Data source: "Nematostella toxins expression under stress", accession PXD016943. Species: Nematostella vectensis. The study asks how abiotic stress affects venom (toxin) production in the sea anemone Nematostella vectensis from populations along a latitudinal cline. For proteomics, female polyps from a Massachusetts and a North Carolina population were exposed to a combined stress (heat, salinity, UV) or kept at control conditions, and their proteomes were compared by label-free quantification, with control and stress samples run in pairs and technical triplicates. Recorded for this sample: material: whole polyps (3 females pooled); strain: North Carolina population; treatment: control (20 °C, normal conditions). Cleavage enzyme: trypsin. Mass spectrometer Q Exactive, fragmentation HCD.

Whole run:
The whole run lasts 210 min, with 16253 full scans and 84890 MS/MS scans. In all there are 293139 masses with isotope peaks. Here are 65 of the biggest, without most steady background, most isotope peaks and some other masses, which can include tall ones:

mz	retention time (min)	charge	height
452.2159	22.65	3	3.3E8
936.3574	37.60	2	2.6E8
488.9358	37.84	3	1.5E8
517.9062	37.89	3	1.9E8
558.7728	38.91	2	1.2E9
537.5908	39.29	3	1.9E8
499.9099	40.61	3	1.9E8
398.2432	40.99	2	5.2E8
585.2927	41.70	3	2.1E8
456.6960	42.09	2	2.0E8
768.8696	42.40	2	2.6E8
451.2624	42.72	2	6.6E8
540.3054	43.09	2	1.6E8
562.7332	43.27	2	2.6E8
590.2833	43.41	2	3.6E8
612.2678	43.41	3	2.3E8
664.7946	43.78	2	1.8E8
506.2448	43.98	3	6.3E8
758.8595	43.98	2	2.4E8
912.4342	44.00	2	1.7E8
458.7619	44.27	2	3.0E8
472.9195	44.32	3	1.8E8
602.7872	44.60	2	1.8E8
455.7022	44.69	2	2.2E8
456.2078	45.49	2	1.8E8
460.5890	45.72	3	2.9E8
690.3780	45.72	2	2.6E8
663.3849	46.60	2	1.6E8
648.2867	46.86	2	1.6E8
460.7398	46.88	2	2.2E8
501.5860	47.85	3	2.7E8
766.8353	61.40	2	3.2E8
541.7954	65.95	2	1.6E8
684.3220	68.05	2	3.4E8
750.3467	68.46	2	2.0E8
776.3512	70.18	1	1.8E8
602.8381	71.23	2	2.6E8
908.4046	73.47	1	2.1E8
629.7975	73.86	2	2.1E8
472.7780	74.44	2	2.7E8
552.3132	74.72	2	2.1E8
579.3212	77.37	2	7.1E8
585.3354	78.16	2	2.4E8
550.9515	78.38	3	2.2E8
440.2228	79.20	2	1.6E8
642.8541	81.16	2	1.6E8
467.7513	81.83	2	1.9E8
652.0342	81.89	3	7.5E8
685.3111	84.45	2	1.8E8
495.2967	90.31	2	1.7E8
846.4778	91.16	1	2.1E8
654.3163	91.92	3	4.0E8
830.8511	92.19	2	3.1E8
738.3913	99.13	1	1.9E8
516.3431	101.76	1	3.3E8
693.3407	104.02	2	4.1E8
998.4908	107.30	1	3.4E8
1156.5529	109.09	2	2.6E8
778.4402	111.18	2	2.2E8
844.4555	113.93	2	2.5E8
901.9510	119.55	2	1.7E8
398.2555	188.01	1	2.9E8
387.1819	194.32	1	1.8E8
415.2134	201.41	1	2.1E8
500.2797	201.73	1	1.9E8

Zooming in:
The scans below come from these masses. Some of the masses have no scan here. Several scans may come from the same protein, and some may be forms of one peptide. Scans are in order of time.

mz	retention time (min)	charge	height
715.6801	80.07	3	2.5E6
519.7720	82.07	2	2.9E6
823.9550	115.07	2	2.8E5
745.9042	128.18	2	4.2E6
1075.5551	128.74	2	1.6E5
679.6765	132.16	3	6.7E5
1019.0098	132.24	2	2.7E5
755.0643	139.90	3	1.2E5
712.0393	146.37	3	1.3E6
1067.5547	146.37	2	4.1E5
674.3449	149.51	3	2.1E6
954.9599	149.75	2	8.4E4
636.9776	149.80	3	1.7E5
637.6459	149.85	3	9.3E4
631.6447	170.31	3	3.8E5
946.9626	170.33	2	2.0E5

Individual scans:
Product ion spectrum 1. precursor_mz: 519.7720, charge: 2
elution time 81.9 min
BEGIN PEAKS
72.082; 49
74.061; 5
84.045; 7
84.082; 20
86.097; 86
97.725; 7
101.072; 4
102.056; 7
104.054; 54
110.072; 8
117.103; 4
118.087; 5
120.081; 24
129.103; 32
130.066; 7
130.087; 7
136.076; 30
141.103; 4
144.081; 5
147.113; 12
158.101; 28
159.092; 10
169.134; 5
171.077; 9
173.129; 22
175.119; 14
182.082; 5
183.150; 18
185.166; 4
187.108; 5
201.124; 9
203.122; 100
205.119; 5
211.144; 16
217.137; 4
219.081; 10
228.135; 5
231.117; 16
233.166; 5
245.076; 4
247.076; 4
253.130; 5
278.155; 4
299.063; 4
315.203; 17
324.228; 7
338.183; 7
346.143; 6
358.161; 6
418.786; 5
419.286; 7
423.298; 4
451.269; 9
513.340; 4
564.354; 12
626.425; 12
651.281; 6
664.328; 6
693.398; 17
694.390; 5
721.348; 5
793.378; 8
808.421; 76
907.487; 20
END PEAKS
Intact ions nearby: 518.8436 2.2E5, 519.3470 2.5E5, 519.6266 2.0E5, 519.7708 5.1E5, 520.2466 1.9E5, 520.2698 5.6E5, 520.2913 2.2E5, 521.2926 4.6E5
Call: MVDELLYR (confidence 0.99)
Protein: Acid phosphatase (NEMVEDRAFT_v1g239170, A7RLP2)
Peaks accounted for:
| m/z | ion |
|---|---|
| 72.082 | immonium V |
| 84.045 | immonium E-H2O |
| 86.097 | immonium L/I |
| 102.056 | immonium E |
| 104.054 | immonium M |
| 136.076 | immonium Y |
| 175.119 | y1+ |
| 203.122 | a2+ |
| 231.117 | b2+ |
| 245.076 | int DE |
| 338.183 | y2+ |
| 346.143 | b3+ |
| 358.161 | int DEL |
| 451.269 | y3+ |
| 564.354 | y4+ |
| 693.398 | y5+ |
| 808.421 | y6+ |
| 907.487 | y7+ |

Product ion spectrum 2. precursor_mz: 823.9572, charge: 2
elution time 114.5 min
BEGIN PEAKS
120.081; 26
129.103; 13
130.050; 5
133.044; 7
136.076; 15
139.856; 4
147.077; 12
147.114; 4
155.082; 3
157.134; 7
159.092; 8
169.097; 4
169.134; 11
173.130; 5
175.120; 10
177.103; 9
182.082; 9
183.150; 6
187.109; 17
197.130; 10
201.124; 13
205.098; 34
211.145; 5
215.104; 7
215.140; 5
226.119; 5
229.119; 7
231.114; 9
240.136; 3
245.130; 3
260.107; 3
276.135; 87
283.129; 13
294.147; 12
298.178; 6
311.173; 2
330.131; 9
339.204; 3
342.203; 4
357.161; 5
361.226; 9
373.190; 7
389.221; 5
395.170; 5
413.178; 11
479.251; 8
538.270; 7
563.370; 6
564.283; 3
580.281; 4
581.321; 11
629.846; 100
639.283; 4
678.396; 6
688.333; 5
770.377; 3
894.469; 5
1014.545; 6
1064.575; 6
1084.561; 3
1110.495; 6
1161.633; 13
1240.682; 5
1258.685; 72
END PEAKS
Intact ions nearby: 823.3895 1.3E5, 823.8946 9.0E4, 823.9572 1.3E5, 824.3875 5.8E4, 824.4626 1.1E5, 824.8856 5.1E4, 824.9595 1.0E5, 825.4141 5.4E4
Call: GFAIPPGITDDLFKR (confidence 0.99)
Protein: Acid phosphatase (NEMVEDRAFT_v1g239170, A7RLP2)
Peaks accounted for:
| m/z | ion |
|---|---|
| 120.081 | immonium F |
| 155.082 | int PG |
| 175.120 | y1+ |
| 177.103 | a2+ |
| 183.150 | int IP-CO |
| 197.130 | int IT-H2O |
| 201.124 | int DL-CO |
| 205.098 | b2+ |
| 211.145 | int IP |
| 215.140 | int IT |
| 229.119 | int DL |
| 276.135 | b3+ |
| 361.226 | a4+ |
| 389.221 | b4+ |
| 563.370 | y4+ |
| 581.321 | y10++ |
| 629.846 | y11++ |
| 678.396 | y5+ |
| 894.469 | y7+ |
| 1064.575 | y9+ |
| 1161.633 | y10+ |
| 1240.682 | y11-H2O+ |
| 1258.685 | y11+ |

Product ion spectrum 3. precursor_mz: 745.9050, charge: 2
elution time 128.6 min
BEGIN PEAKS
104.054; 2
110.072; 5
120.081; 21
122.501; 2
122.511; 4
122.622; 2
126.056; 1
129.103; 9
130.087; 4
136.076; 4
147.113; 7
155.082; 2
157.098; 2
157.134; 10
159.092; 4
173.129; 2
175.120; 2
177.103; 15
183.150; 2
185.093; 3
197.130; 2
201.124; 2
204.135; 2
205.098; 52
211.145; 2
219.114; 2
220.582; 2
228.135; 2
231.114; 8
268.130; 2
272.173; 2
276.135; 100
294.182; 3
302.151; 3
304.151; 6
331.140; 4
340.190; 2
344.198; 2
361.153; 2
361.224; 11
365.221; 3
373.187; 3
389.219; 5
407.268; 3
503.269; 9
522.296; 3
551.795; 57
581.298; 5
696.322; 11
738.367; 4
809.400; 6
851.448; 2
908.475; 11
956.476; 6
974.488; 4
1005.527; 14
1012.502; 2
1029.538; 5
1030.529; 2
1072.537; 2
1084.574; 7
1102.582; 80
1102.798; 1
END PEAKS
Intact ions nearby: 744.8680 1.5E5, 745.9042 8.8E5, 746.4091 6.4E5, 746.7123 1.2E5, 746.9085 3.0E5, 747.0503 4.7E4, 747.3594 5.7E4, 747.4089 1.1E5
Relative to scan 2, this peptide measures about 156.10 Da lighter. Recurring here: that scan's b2+, b3+ and b4+. Moved by the same mass: scan 2's y4+ to 407.268 (y3+ here), y5+ to 522.296 (y4+ here), y7+ to 738.367 (y6+ here), y9+ to 908.475 (y8+ here), y10+ to 1005.527 (y9+ here).
Call: GFAIPPGITDDLFK (confidence 0.99)
Protein: Acid phosphatase (NEMVEDRAFT_v1g239170, A7RLP2)
Peaks accounted for:
| m/z | ion |
|---|---|
| 120.081 | immonium F |
| 129.103 | y1-H2O+ |
| 130.087 | y1-NH3+ |
| 147.113 | y1+ |
| 155.082 | int PG |
| 177.103 | a2+ |
| 183.150 | int IP-CO |
| 205.098 | b2+ |
| 211.145 | int IP |
| 219.114 | int FA |
| 276.135 | b3+ |
| 294.182 | y2+ |
| 361.224 | a4+ |
| 365.221 | int IPPG |
| 389.219 | b4+ |
| 407.268 | y3+ |
| 503.269 | y9++ |
| 522.296 | y4+ |
| 551.795 | y10++ |
| 581.298 | int PPGITD |
| 738.367 | y6+ |
| 851.448 | y7+ |
| 908.475 | y8+ |
| 1005.527 | y9+ |
| 1084.574 | y10-H2O+ |
| 1102.582 | y10+ |

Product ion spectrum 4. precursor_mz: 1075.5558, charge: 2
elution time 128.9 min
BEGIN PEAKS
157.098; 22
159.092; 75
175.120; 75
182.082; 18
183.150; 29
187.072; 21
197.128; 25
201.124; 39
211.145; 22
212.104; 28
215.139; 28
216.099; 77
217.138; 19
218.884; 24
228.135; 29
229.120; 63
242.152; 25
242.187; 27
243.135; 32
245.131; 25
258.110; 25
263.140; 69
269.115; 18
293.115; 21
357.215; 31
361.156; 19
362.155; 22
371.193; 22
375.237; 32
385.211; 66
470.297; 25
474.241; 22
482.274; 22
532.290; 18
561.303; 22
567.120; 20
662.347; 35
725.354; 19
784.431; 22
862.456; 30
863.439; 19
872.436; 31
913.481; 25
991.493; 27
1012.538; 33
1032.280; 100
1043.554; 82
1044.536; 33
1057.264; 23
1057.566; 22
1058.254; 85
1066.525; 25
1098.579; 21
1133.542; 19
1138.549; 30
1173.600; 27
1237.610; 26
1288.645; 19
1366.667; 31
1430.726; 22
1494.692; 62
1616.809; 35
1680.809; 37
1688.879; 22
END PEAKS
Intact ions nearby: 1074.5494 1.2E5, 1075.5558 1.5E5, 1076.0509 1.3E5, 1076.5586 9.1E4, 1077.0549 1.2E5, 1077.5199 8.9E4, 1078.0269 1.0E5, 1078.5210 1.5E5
Call: IKDIWQEVM(ox)ESLTGESLR (confidence 0.99)
Protein: Acid phosphatase (NEMVEDRAFT_v1g239170, A7RLP2)
Peaks accounted for:
| m/z | ion |
|---|---|
| 159.092 | immonium W |
| 175.120 | y1+ |
| 242.187 | b2+ |
| 357.215 | b3+ |
| 375.237 | y3+ |
| 470.297 | b4+ |
| 561.303 | y5+ |
| 662.347 | y6+ |
| 784.431 | b6+ |
| 862.456 | y8+ |
| 913.481 | b7+ |
| 991.493 | y9+ |
| 1012.538 | b8+ |
| 1043.554 | parent-CH4SO++ |
| 1066.525 | parent-H2O++ |
| 1138.549 | y10+ |
| 1237.610 | y11+ |
| 1288.645 | b10+ |
| 1366.667 | y12+ |
| 1494.692 | y13+ |
| 1680.809 | y14+ |

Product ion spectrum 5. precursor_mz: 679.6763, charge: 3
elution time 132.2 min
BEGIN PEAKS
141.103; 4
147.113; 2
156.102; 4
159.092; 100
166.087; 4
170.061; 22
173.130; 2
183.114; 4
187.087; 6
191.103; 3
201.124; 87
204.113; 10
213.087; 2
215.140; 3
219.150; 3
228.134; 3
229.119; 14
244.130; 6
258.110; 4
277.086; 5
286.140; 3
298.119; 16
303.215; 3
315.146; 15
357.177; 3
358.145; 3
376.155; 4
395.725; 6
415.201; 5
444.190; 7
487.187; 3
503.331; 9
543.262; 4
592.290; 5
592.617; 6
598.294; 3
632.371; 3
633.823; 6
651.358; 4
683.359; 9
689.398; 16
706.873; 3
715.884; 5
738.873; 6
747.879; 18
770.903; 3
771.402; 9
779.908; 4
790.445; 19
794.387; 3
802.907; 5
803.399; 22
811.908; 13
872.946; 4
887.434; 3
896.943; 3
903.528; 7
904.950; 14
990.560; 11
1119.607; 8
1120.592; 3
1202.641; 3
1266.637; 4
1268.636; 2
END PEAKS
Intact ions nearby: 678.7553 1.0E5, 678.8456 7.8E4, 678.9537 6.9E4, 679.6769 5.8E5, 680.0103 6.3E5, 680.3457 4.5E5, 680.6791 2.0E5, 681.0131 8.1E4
Call: DIWQEVM(ox)ESLTGESLRK (confidence 0.99)
Protein: Acid phosphatase (NEMVEDRAFT_v1g239170, A7RLP2)
Peaks accounted for:
| m/z | ion |
|---|---|
| 147.113 | y1+ |
| 159.092 | immonium W |
| 201.124 | a2+ |
| 215.140 | int LT |
| 229.119 | b2+ |
| 258.110 | int QE |
| 277.086 | int M(ox)E |
| 303.215 | y2+ |
| 315.146 | int WQ |
| 357.177 | int QEV |
| 358.145 | int EVM(ox)-H2O |
| 376.155 | int EVM(ox) |
| 395.725 | y7++ |
| 415.201 | b3+ |
| 444.190 | int WQE |
| 503.331 | y4+ |
| 543.262 | b4+ |
| 632.371 | y5+ |
| 633.823 | y11++ |
| 651.358 | y12-CH4SO++ |
| 683.359 | y12++ |
| 689.398 | y6+ |
| 715.884 | y13-CH4SO++ |
| 738.873 | y13-H2O++ |
| 747.879 | y13++ |
| 779.908 | y14-CH4SO++ |
| 790.445 | y7+ |
| 802.907 | y14-H2O++ |
| 803.399 | y14-NH3++ |
| 811.908 | y14++ |
| 872.946 | y15-CH4SO++ |
| 903.528 | y8+ |
| 904.950 | y15++ |
| 990.560 | y9+ |
| 1119.607 | y10+ |
| 1202.641 | y11-CH4SO+ |
| 1266.637 | y11+ |

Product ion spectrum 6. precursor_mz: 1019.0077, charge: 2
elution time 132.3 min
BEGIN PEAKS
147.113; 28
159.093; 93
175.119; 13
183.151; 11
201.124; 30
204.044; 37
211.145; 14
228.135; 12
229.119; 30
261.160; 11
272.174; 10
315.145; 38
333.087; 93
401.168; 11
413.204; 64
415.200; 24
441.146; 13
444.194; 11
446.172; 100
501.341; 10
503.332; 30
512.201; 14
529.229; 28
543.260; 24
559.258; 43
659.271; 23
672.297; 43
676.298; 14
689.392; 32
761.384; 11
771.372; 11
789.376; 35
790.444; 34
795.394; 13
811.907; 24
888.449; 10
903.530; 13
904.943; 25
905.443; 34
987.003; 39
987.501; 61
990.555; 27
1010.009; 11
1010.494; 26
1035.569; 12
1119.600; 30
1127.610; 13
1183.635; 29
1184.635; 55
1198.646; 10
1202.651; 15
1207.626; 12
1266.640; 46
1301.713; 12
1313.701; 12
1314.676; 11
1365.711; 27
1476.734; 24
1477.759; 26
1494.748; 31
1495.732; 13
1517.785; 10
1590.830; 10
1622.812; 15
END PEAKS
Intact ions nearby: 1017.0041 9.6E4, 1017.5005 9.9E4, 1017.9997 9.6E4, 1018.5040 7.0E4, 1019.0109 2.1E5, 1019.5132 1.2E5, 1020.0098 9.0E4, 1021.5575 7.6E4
The same neutral mass as scan 5, in a different charge state and at about the same time. Shared peaks include that scan's y6+, y7+, y8+, y9+, y10+, y11+, y14++ and y15++.
Call: DIWQEVM(ox)ESLTGESLRK (confidence 0.99)
Protein: Acid phosphatase (NEMVEDRAFT_v1g239170, A7RLP2)
Peaks accounted for:
| m/z | ion |
|---|---|
| 147.113 | y1+ |
| 159.093 | immonium W |
| 201.124 | a2+ |
| 229.119 | b2+ |
| 315.145 | int WQ |
| 415.200 | b3+ |
| 503.332 | y4+ |
| 543.260 | b4+ |
| 672.297 | b5+ |
| 689.392 | y6+ |
| 771.372 | b6+ |
| 790.444 | y7+ |
| 811.907 | y14++ |
| 903.530 | y8+ |
| 904.943 | y15++ |
| 905.443 | y15++ isotope |
| 987.003 | parent-CH4SO++ |
| 987.501 | parent-CH4SO++ isotope |
| 990.555 | y9+ |
| 1010.009 | parent-H2O++ |
| 1010.494 | parent-NH3++ |
| 1119.600 | y10+ |
| 1266.640 | y11+ |
| 1301.713 | y12-CH4SO+ |
| 1365.711 | y12+ |
| 1476.734 | y13-H2O+ |
| 1494.748 | y13+ |
| 1622.812 | y14+ |

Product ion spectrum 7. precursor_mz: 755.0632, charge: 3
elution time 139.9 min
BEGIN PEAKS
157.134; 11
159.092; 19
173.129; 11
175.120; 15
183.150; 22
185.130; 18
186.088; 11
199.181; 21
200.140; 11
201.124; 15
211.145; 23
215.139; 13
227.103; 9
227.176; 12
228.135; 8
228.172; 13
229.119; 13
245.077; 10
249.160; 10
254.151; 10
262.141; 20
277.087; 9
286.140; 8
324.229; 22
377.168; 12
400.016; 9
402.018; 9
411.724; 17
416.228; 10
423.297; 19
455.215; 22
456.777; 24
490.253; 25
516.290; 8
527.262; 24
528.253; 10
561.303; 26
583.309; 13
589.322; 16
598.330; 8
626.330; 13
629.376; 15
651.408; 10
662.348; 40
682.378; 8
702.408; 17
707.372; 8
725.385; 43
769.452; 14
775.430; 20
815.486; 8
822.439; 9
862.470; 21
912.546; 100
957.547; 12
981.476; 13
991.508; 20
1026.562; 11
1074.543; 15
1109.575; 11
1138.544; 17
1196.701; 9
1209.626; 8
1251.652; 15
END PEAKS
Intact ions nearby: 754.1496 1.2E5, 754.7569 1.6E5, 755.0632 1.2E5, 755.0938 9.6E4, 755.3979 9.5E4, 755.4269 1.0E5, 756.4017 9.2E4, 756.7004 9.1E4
Compared with scan 4, this peptide measures about 113.07 Da heavier. The peaks in common include scan 4's y1+, y5+, y6+, y8+, y9+ and y10+. Shifted by that mass: that scan's b7+ to 1026.562 (b8+ here).
Call: LIKDIWQEVM(ox)ESLTGESLR (confidence 0.99)
Protein: Acid phosphatase (NEMVEDRAFT_v1g239170, A7RLP2)
Peaks accounted for:
| m/z | ion |
|---|---|
| 159.092 | immonium W |
| 175.120 | y1+ |
| 199.181 | a2+ |
| 227.176 | b2+ |
| 561.303 | y5+ |
| 662.348 | y6+ |
| 775.430 | y7+ |
| 862.470 | y8+ |
| 991.508 | y9+ |
| 1026.562 | b8+ |
| 1074.543 | y10-CH4SO+ |
| 1138.544 | y10+ |

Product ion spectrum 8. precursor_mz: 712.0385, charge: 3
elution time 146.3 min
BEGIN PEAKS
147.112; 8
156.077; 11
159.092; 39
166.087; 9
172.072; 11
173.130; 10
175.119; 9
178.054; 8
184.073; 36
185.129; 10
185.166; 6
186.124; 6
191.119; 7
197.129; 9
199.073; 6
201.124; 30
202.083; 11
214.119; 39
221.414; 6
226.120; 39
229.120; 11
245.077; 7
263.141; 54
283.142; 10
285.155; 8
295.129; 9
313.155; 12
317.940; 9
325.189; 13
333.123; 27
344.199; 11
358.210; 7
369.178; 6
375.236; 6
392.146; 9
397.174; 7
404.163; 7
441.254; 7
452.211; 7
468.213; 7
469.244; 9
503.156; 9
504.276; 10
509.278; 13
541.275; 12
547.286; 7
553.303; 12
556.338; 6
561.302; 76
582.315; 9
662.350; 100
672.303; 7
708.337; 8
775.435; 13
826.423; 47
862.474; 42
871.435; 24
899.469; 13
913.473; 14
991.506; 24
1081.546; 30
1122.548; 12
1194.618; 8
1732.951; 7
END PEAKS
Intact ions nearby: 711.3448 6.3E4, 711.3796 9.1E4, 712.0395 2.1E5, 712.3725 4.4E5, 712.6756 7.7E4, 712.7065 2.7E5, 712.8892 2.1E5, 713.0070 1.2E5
Relative to scan 4, this peptide measures about 16.00 Da lighter. Shared peaks include scan 4's b7+, y1+, y3+, y5+, y6+, y8+ and y9+. Moved by the same mass: that scan's y10+ to 1122.548.
Call: IKDIWQEVMESLTGESLR (confidence 0.99)
Protein: Acid phosphatase (NEMVEDRAFT_v1g239170, A7RLP2)
Peaks accounted for:
| m/z | ion |
|---|---|
| 159.092 | immonium W |
| 175.119 | y1+ |
| 358.210 | y3-NH3+ |
| 375.236 | y3+ |
| 504.276 | y4+ |
| 561.302 | y5+ |
| 662.350 | y6+ |
| 775.435 | y7+ |
| 862.474 | y8+ |
| 871.435 | b15-H2O++ |
| 913.473 | b7+ |
| 991.506 | y9+ |
| 1122.548 | y10+ |

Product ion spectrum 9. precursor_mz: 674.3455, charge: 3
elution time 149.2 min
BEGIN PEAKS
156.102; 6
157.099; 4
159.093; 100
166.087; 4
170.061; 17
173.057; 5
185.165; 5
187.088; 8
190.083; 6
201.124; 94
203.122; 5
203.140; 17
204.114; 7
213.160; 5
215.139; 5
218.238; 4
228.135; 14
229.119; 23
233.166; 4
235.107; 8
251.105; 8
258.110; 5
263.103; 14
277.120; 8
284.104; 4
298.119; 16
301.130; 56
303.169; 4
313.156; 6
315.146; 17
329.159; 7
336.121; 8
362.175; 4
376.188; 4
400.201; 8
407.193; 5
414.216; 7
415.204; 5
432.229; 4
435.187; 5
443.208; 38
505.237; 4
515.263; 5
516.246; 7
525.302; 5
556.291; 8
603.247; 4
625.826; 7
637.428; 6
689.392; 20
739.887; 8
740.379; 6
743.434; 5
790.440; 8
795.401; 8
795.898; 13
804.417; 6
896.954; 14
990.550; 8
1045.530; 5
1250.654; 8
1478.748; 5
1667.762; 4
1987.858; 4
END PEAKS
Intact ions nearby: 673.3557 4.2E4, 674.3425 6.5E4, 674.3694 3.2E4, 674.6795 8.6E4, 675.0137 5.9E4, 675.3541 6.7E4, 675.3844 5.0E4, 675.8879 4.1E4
Relative to scan 6, the neutral mass is about 15.99 Da lighter. Shared peaks include scan 6's b2+, b3+, y6+, y7+ and y9+. Moved by the same mass, divided by the ion's charge: that scan's y11+ to 1250.654, y13+ to 1478.748, y15++ to 896.954.
Call: DIWQEVMESLTGESLRK (confidence 0.90)
Protein: Acid phosphatase (NEMVEDRAFT_v1g239170, A7RLP2)
Peaks accounted for:
| m/z | ion |
|---|---|
| 159.093 | immonium W |
| 201.124 | a2+ |
| 215.139 | int LT |
| 229.119 | b2+ |
| 258.110 | int QE |
| 315.146 | int WQ |
| 415.204 | b3+ |
| 625.826 | y11++ |
| 689.392 | y6+ |
| 739.887 | y13++ |
| 790.440 | y7+ |
| 795.401 | y14-NH3++ |
| 795.898 | y14-NH3++ isotope |
| 896.954 | y15++ |
| 990.550 | y9+ |
| 1250.654 | y11+ |
| 1478.748 | y13+ |

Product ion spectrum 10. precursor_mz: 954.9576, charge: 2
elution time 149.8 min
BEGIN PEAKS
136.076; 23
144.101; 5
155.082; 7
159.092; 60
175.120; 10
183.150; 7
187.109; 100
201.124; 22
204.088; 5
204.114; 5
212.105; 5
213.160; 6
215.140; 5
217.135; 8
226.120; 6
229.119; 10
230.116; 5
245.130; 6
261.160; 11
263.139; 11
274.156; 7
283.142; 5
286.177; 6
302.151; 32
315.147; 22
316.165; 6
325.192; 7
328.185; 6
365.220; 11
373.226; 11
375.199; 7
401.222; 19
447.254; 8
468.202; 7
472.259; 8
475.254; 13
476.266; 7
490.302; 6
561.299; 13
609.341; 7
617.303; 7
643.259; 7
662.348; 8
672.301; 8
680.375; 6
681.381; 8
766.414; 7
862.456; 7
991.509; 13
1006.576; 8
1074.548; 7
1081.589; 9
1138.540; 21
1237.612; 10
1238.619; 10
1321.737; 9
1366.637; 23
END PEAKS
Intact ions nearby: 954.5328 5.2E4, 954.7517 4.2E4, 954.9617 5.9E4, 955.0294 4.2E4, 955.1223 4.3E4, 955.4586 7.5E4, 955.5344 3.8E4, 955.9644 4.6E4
Against scan 6, this peptide measures about 128.10 Da lighter. The peaks in common include that scan's b2+ and b5+. Shifted by that mass: scan 6's y6+ to 561.299 (y5+ here), y7+ to 662.348 (y6+ here), y9+ to 862.456 (y8+ here), y10+ to 991.509 (y9+ here), y11+ to 1138.540 (y10+ here).
Call: DIWQEVM(ox)ESLTGESLR (confidence 0.99)
Protein: Acid phosphatase (NEMVEDRAFT_v1g239170, A7RLP2)
Peaks accounted for:
| m/z | ion |
|---|---|
| 159.092 | immonium W |
| 175.120 | y1+ |
| 201.124 | a2+ |
| 229.119 | b2+ |
| 561.299 | y5+ |
| 662.348 | y6+ |
| 672.301 | b5+ |
| 862.456 | y8+ |
| 991.509 | y9+ |
| 1074.548 | y10-CH4SO+ |
| 1138.540 | y10+ |
| 1237.612 | y11+ |
| 1238.619 | y11+ isotope |
| 1366.637 | y12+ |

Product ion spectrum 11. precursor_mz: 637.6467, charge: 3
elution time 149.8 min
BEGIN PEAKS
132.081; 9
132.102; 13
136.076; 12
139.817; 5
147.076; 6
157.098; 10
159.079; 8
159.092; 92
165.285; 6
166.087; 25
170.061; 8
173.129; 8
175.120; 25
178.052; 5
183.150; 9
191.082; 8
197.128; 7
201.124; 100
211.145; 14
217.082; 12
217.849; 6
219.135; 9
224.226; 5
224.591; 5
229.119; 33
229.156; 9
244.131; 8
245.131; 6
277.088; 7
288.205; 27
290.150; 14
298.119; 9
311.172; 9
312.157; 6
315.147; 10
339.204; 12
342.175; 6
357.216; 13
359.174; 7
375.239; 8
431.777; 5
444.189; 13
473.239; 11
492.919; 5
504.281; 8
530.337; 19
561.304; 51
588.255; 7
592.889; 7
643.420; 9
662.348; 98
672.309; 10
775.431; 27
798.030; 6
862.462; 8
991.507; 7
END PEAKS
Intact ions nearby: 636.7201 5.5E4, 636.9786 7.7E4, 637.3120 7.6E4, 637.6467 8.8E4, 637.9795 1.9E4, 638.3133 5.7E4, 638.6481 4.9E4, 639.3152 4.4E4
Call: DIWQEVM(ox)ESLTGESLR selected as M+2 (confidence 0.99)
Protein: Acid phosphatase (NEMVEDRAFT_v1g239170, A7RLP2)
Peaks accounted for:
| m/z | ion |
|---|---|
| 159.079 | int TG |
| 159.092 | immonium W |
| 175.120 | y1+ |
| 201.124 | a2+ |
| 217.082 | int ES |
| 229.119 | b2+ |
| 244.131 | y4-NH3++ |
| 277.088 | int M(ox)E |
| 288.205 | y2+ |
| 315.147 | int WQ |
| 375.239 | y3+ |
| 444.189 | int WQE |
| 504.281 | y4+ |
| 561.304 | y5+ |
| 662.348 | y6+ |
| 672.309 | b5+ |
| 775.431 | y7+ |
| 862.462 | y8+ |
| 991.507 | y9+ |

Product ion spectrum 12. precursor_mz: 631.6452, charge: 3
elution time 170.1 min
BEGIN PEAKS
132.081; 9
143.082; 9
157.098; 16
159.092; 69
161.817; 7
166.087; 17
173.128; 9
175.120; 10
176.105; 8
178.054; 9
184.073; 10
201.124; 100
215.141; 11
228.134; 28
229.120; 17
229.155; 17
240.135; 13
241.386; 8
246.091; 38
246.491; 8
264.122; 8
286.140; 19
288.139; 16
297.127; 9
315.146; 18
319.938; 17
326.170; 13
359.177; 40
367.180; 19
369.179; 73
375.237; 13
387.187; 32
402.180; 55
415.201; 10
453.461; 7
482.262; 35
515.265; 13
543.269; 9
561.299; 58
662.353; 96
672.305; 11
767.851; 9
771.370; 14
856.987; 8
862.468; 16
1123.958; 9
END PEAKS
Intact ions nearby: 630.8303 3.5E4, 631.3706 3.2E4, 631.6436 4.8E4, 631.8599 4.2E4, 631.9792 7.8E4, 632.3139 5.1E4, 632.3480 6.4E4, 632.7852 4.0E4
Relative to scan 10, the neutral mass is about 15.99 Da lighter. The peaks in common include that scan's b2+, b5+, y1+, y5+, y6+ and y8+.
Call: DIWQEVMESLTGESLR (confidence 0.99)
Protein: Acid phosphatase (NEMVEDRAFT_v1g239170, A7RLP2)
Peaks accounted for:
| m/z | ion |
|---|---|
| 159.092 | immonium W |
| 175.120 | y1+ |
| 201.124 | a2+ |
| 229.120 | b2+ |
| 375.237 | y3+ |
| 387.187 | int GESL |
| 415.201 | b3+ |
| 561.299 | y5+ |
| 662.353 | y6+ |
| 672.305 | b5+ |
| 771.370 | b6+ |
| 862.468 | y8+ |

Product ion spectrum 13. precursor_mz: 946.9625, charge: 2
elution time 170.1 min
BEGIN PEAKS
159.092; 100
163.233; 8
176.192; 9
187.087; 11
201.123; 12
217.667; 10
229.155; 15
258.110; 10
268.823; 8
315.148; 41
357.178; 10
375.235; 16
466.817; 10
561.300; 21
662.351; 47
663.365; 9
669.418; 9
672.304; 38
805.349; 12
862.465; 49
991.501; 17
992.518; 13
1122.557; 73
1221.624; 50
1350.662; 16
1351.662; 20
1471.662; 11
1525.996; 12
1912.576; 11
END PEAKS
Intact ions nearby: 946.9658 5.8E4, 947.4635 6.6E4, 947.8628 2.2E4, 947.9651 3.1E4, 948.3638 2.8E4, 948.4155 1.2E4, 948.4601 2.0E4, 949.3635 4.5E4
The same neutral mass as scan 12, in a different charge state and at about the same time. Shared peaks include that scan's b5+, y3+, y5+, y6+ and y8+.
Call: DIWQEVMESLTGESLR (confidence 0.99)
Protein: Acid phosphatase (NEMVEDRAFT_v1g239170, A7RLP2)
Peaks accounted for:
| m/z | ion |
|---|---|
| 159.092 | immonium W |
| 201.123 | a2+ |
| 258.110 | int QE |
| 315.148 | int WQ |
| 357.178 | int QEV |
| 375.235 | y3+ |
| 561.300 | y5+ |
| 662.351 | y6+ |
| 672.304 | b5+ |
| 862.465 | y8+ |
| 991.501 | y9+ |
| 1122.557 | y10+ |
| 1221.624 | y11+ |
| 1350.662 | y12+ |
| 1351.662 | y12+ isotope |

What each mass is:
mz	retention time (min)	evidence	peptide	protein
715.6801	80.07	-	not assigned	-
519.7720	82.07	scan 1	MVDELLYR	Acid phosphatase (A7RLP2)
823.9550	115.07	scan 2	GFAIPPGITDDLFKR	Acid phosphatase (A7RLP2)
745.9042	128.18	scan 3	GFAIPPGITDDLFK	Acid phosphatase (A7RLP2)
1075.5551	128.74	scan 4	IKDIWQEVM(ox)ESLTGESLR	Acid phosphatase (A7RLP2)
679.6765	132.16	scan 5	DIWQEVM(ox)ESLTGESLRK	Acid phosphatase (A7RLP2)
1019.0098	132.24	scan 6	DIWQEVM(ox)ESLTGESLRK	Acid phosphatase (A7RLP2)
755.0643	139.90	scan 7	LIKDIWQEVM(ox)ESLTGESLR	Acid phosphatase (A7RLP2)
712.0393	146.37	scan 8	IKDIWQEVMESLTGESLR	Acid phosphatase (A7RLP2)
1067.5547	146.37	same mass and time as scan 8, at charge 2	IKDIWQEVMESLTGESLR	Acid phosphatase (A7RLP2)
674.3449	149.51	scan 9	DIWQEVMESLTGESLRK	Acid phosphatase (A7RLP2)
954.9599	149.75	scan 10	DIWQEVM(ox)ESLTGESLR	Acid phosphatase (A7RLP2)
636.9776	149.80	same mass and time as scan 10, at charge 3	DIWQEVM(ox)ESLTGESLR	Acid phosphatase (A7RLP2)
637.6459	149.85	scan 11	DIWQEVM(ox)ESLTGESLR selected as M+2	Acid phosphatase (A7RLP2)
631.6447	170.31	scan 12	DIWQEVMESLTGESLR	Acid phosphatase (A7RLP2)
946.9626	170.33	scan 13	DIWQEVMESLTGESLR	Acid phosphatase (A7RLP2)

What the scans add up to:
- Scans 1, 2, 3, 4, 5, 6, 7, 8, 9, 10, 11, 12 and 13: 7 peptides of Acid phosphatase (NEMVEDRAFT_v1g239170, A7RLP2). These scans cover residues 285-307 and 328-347 of its 460 residues.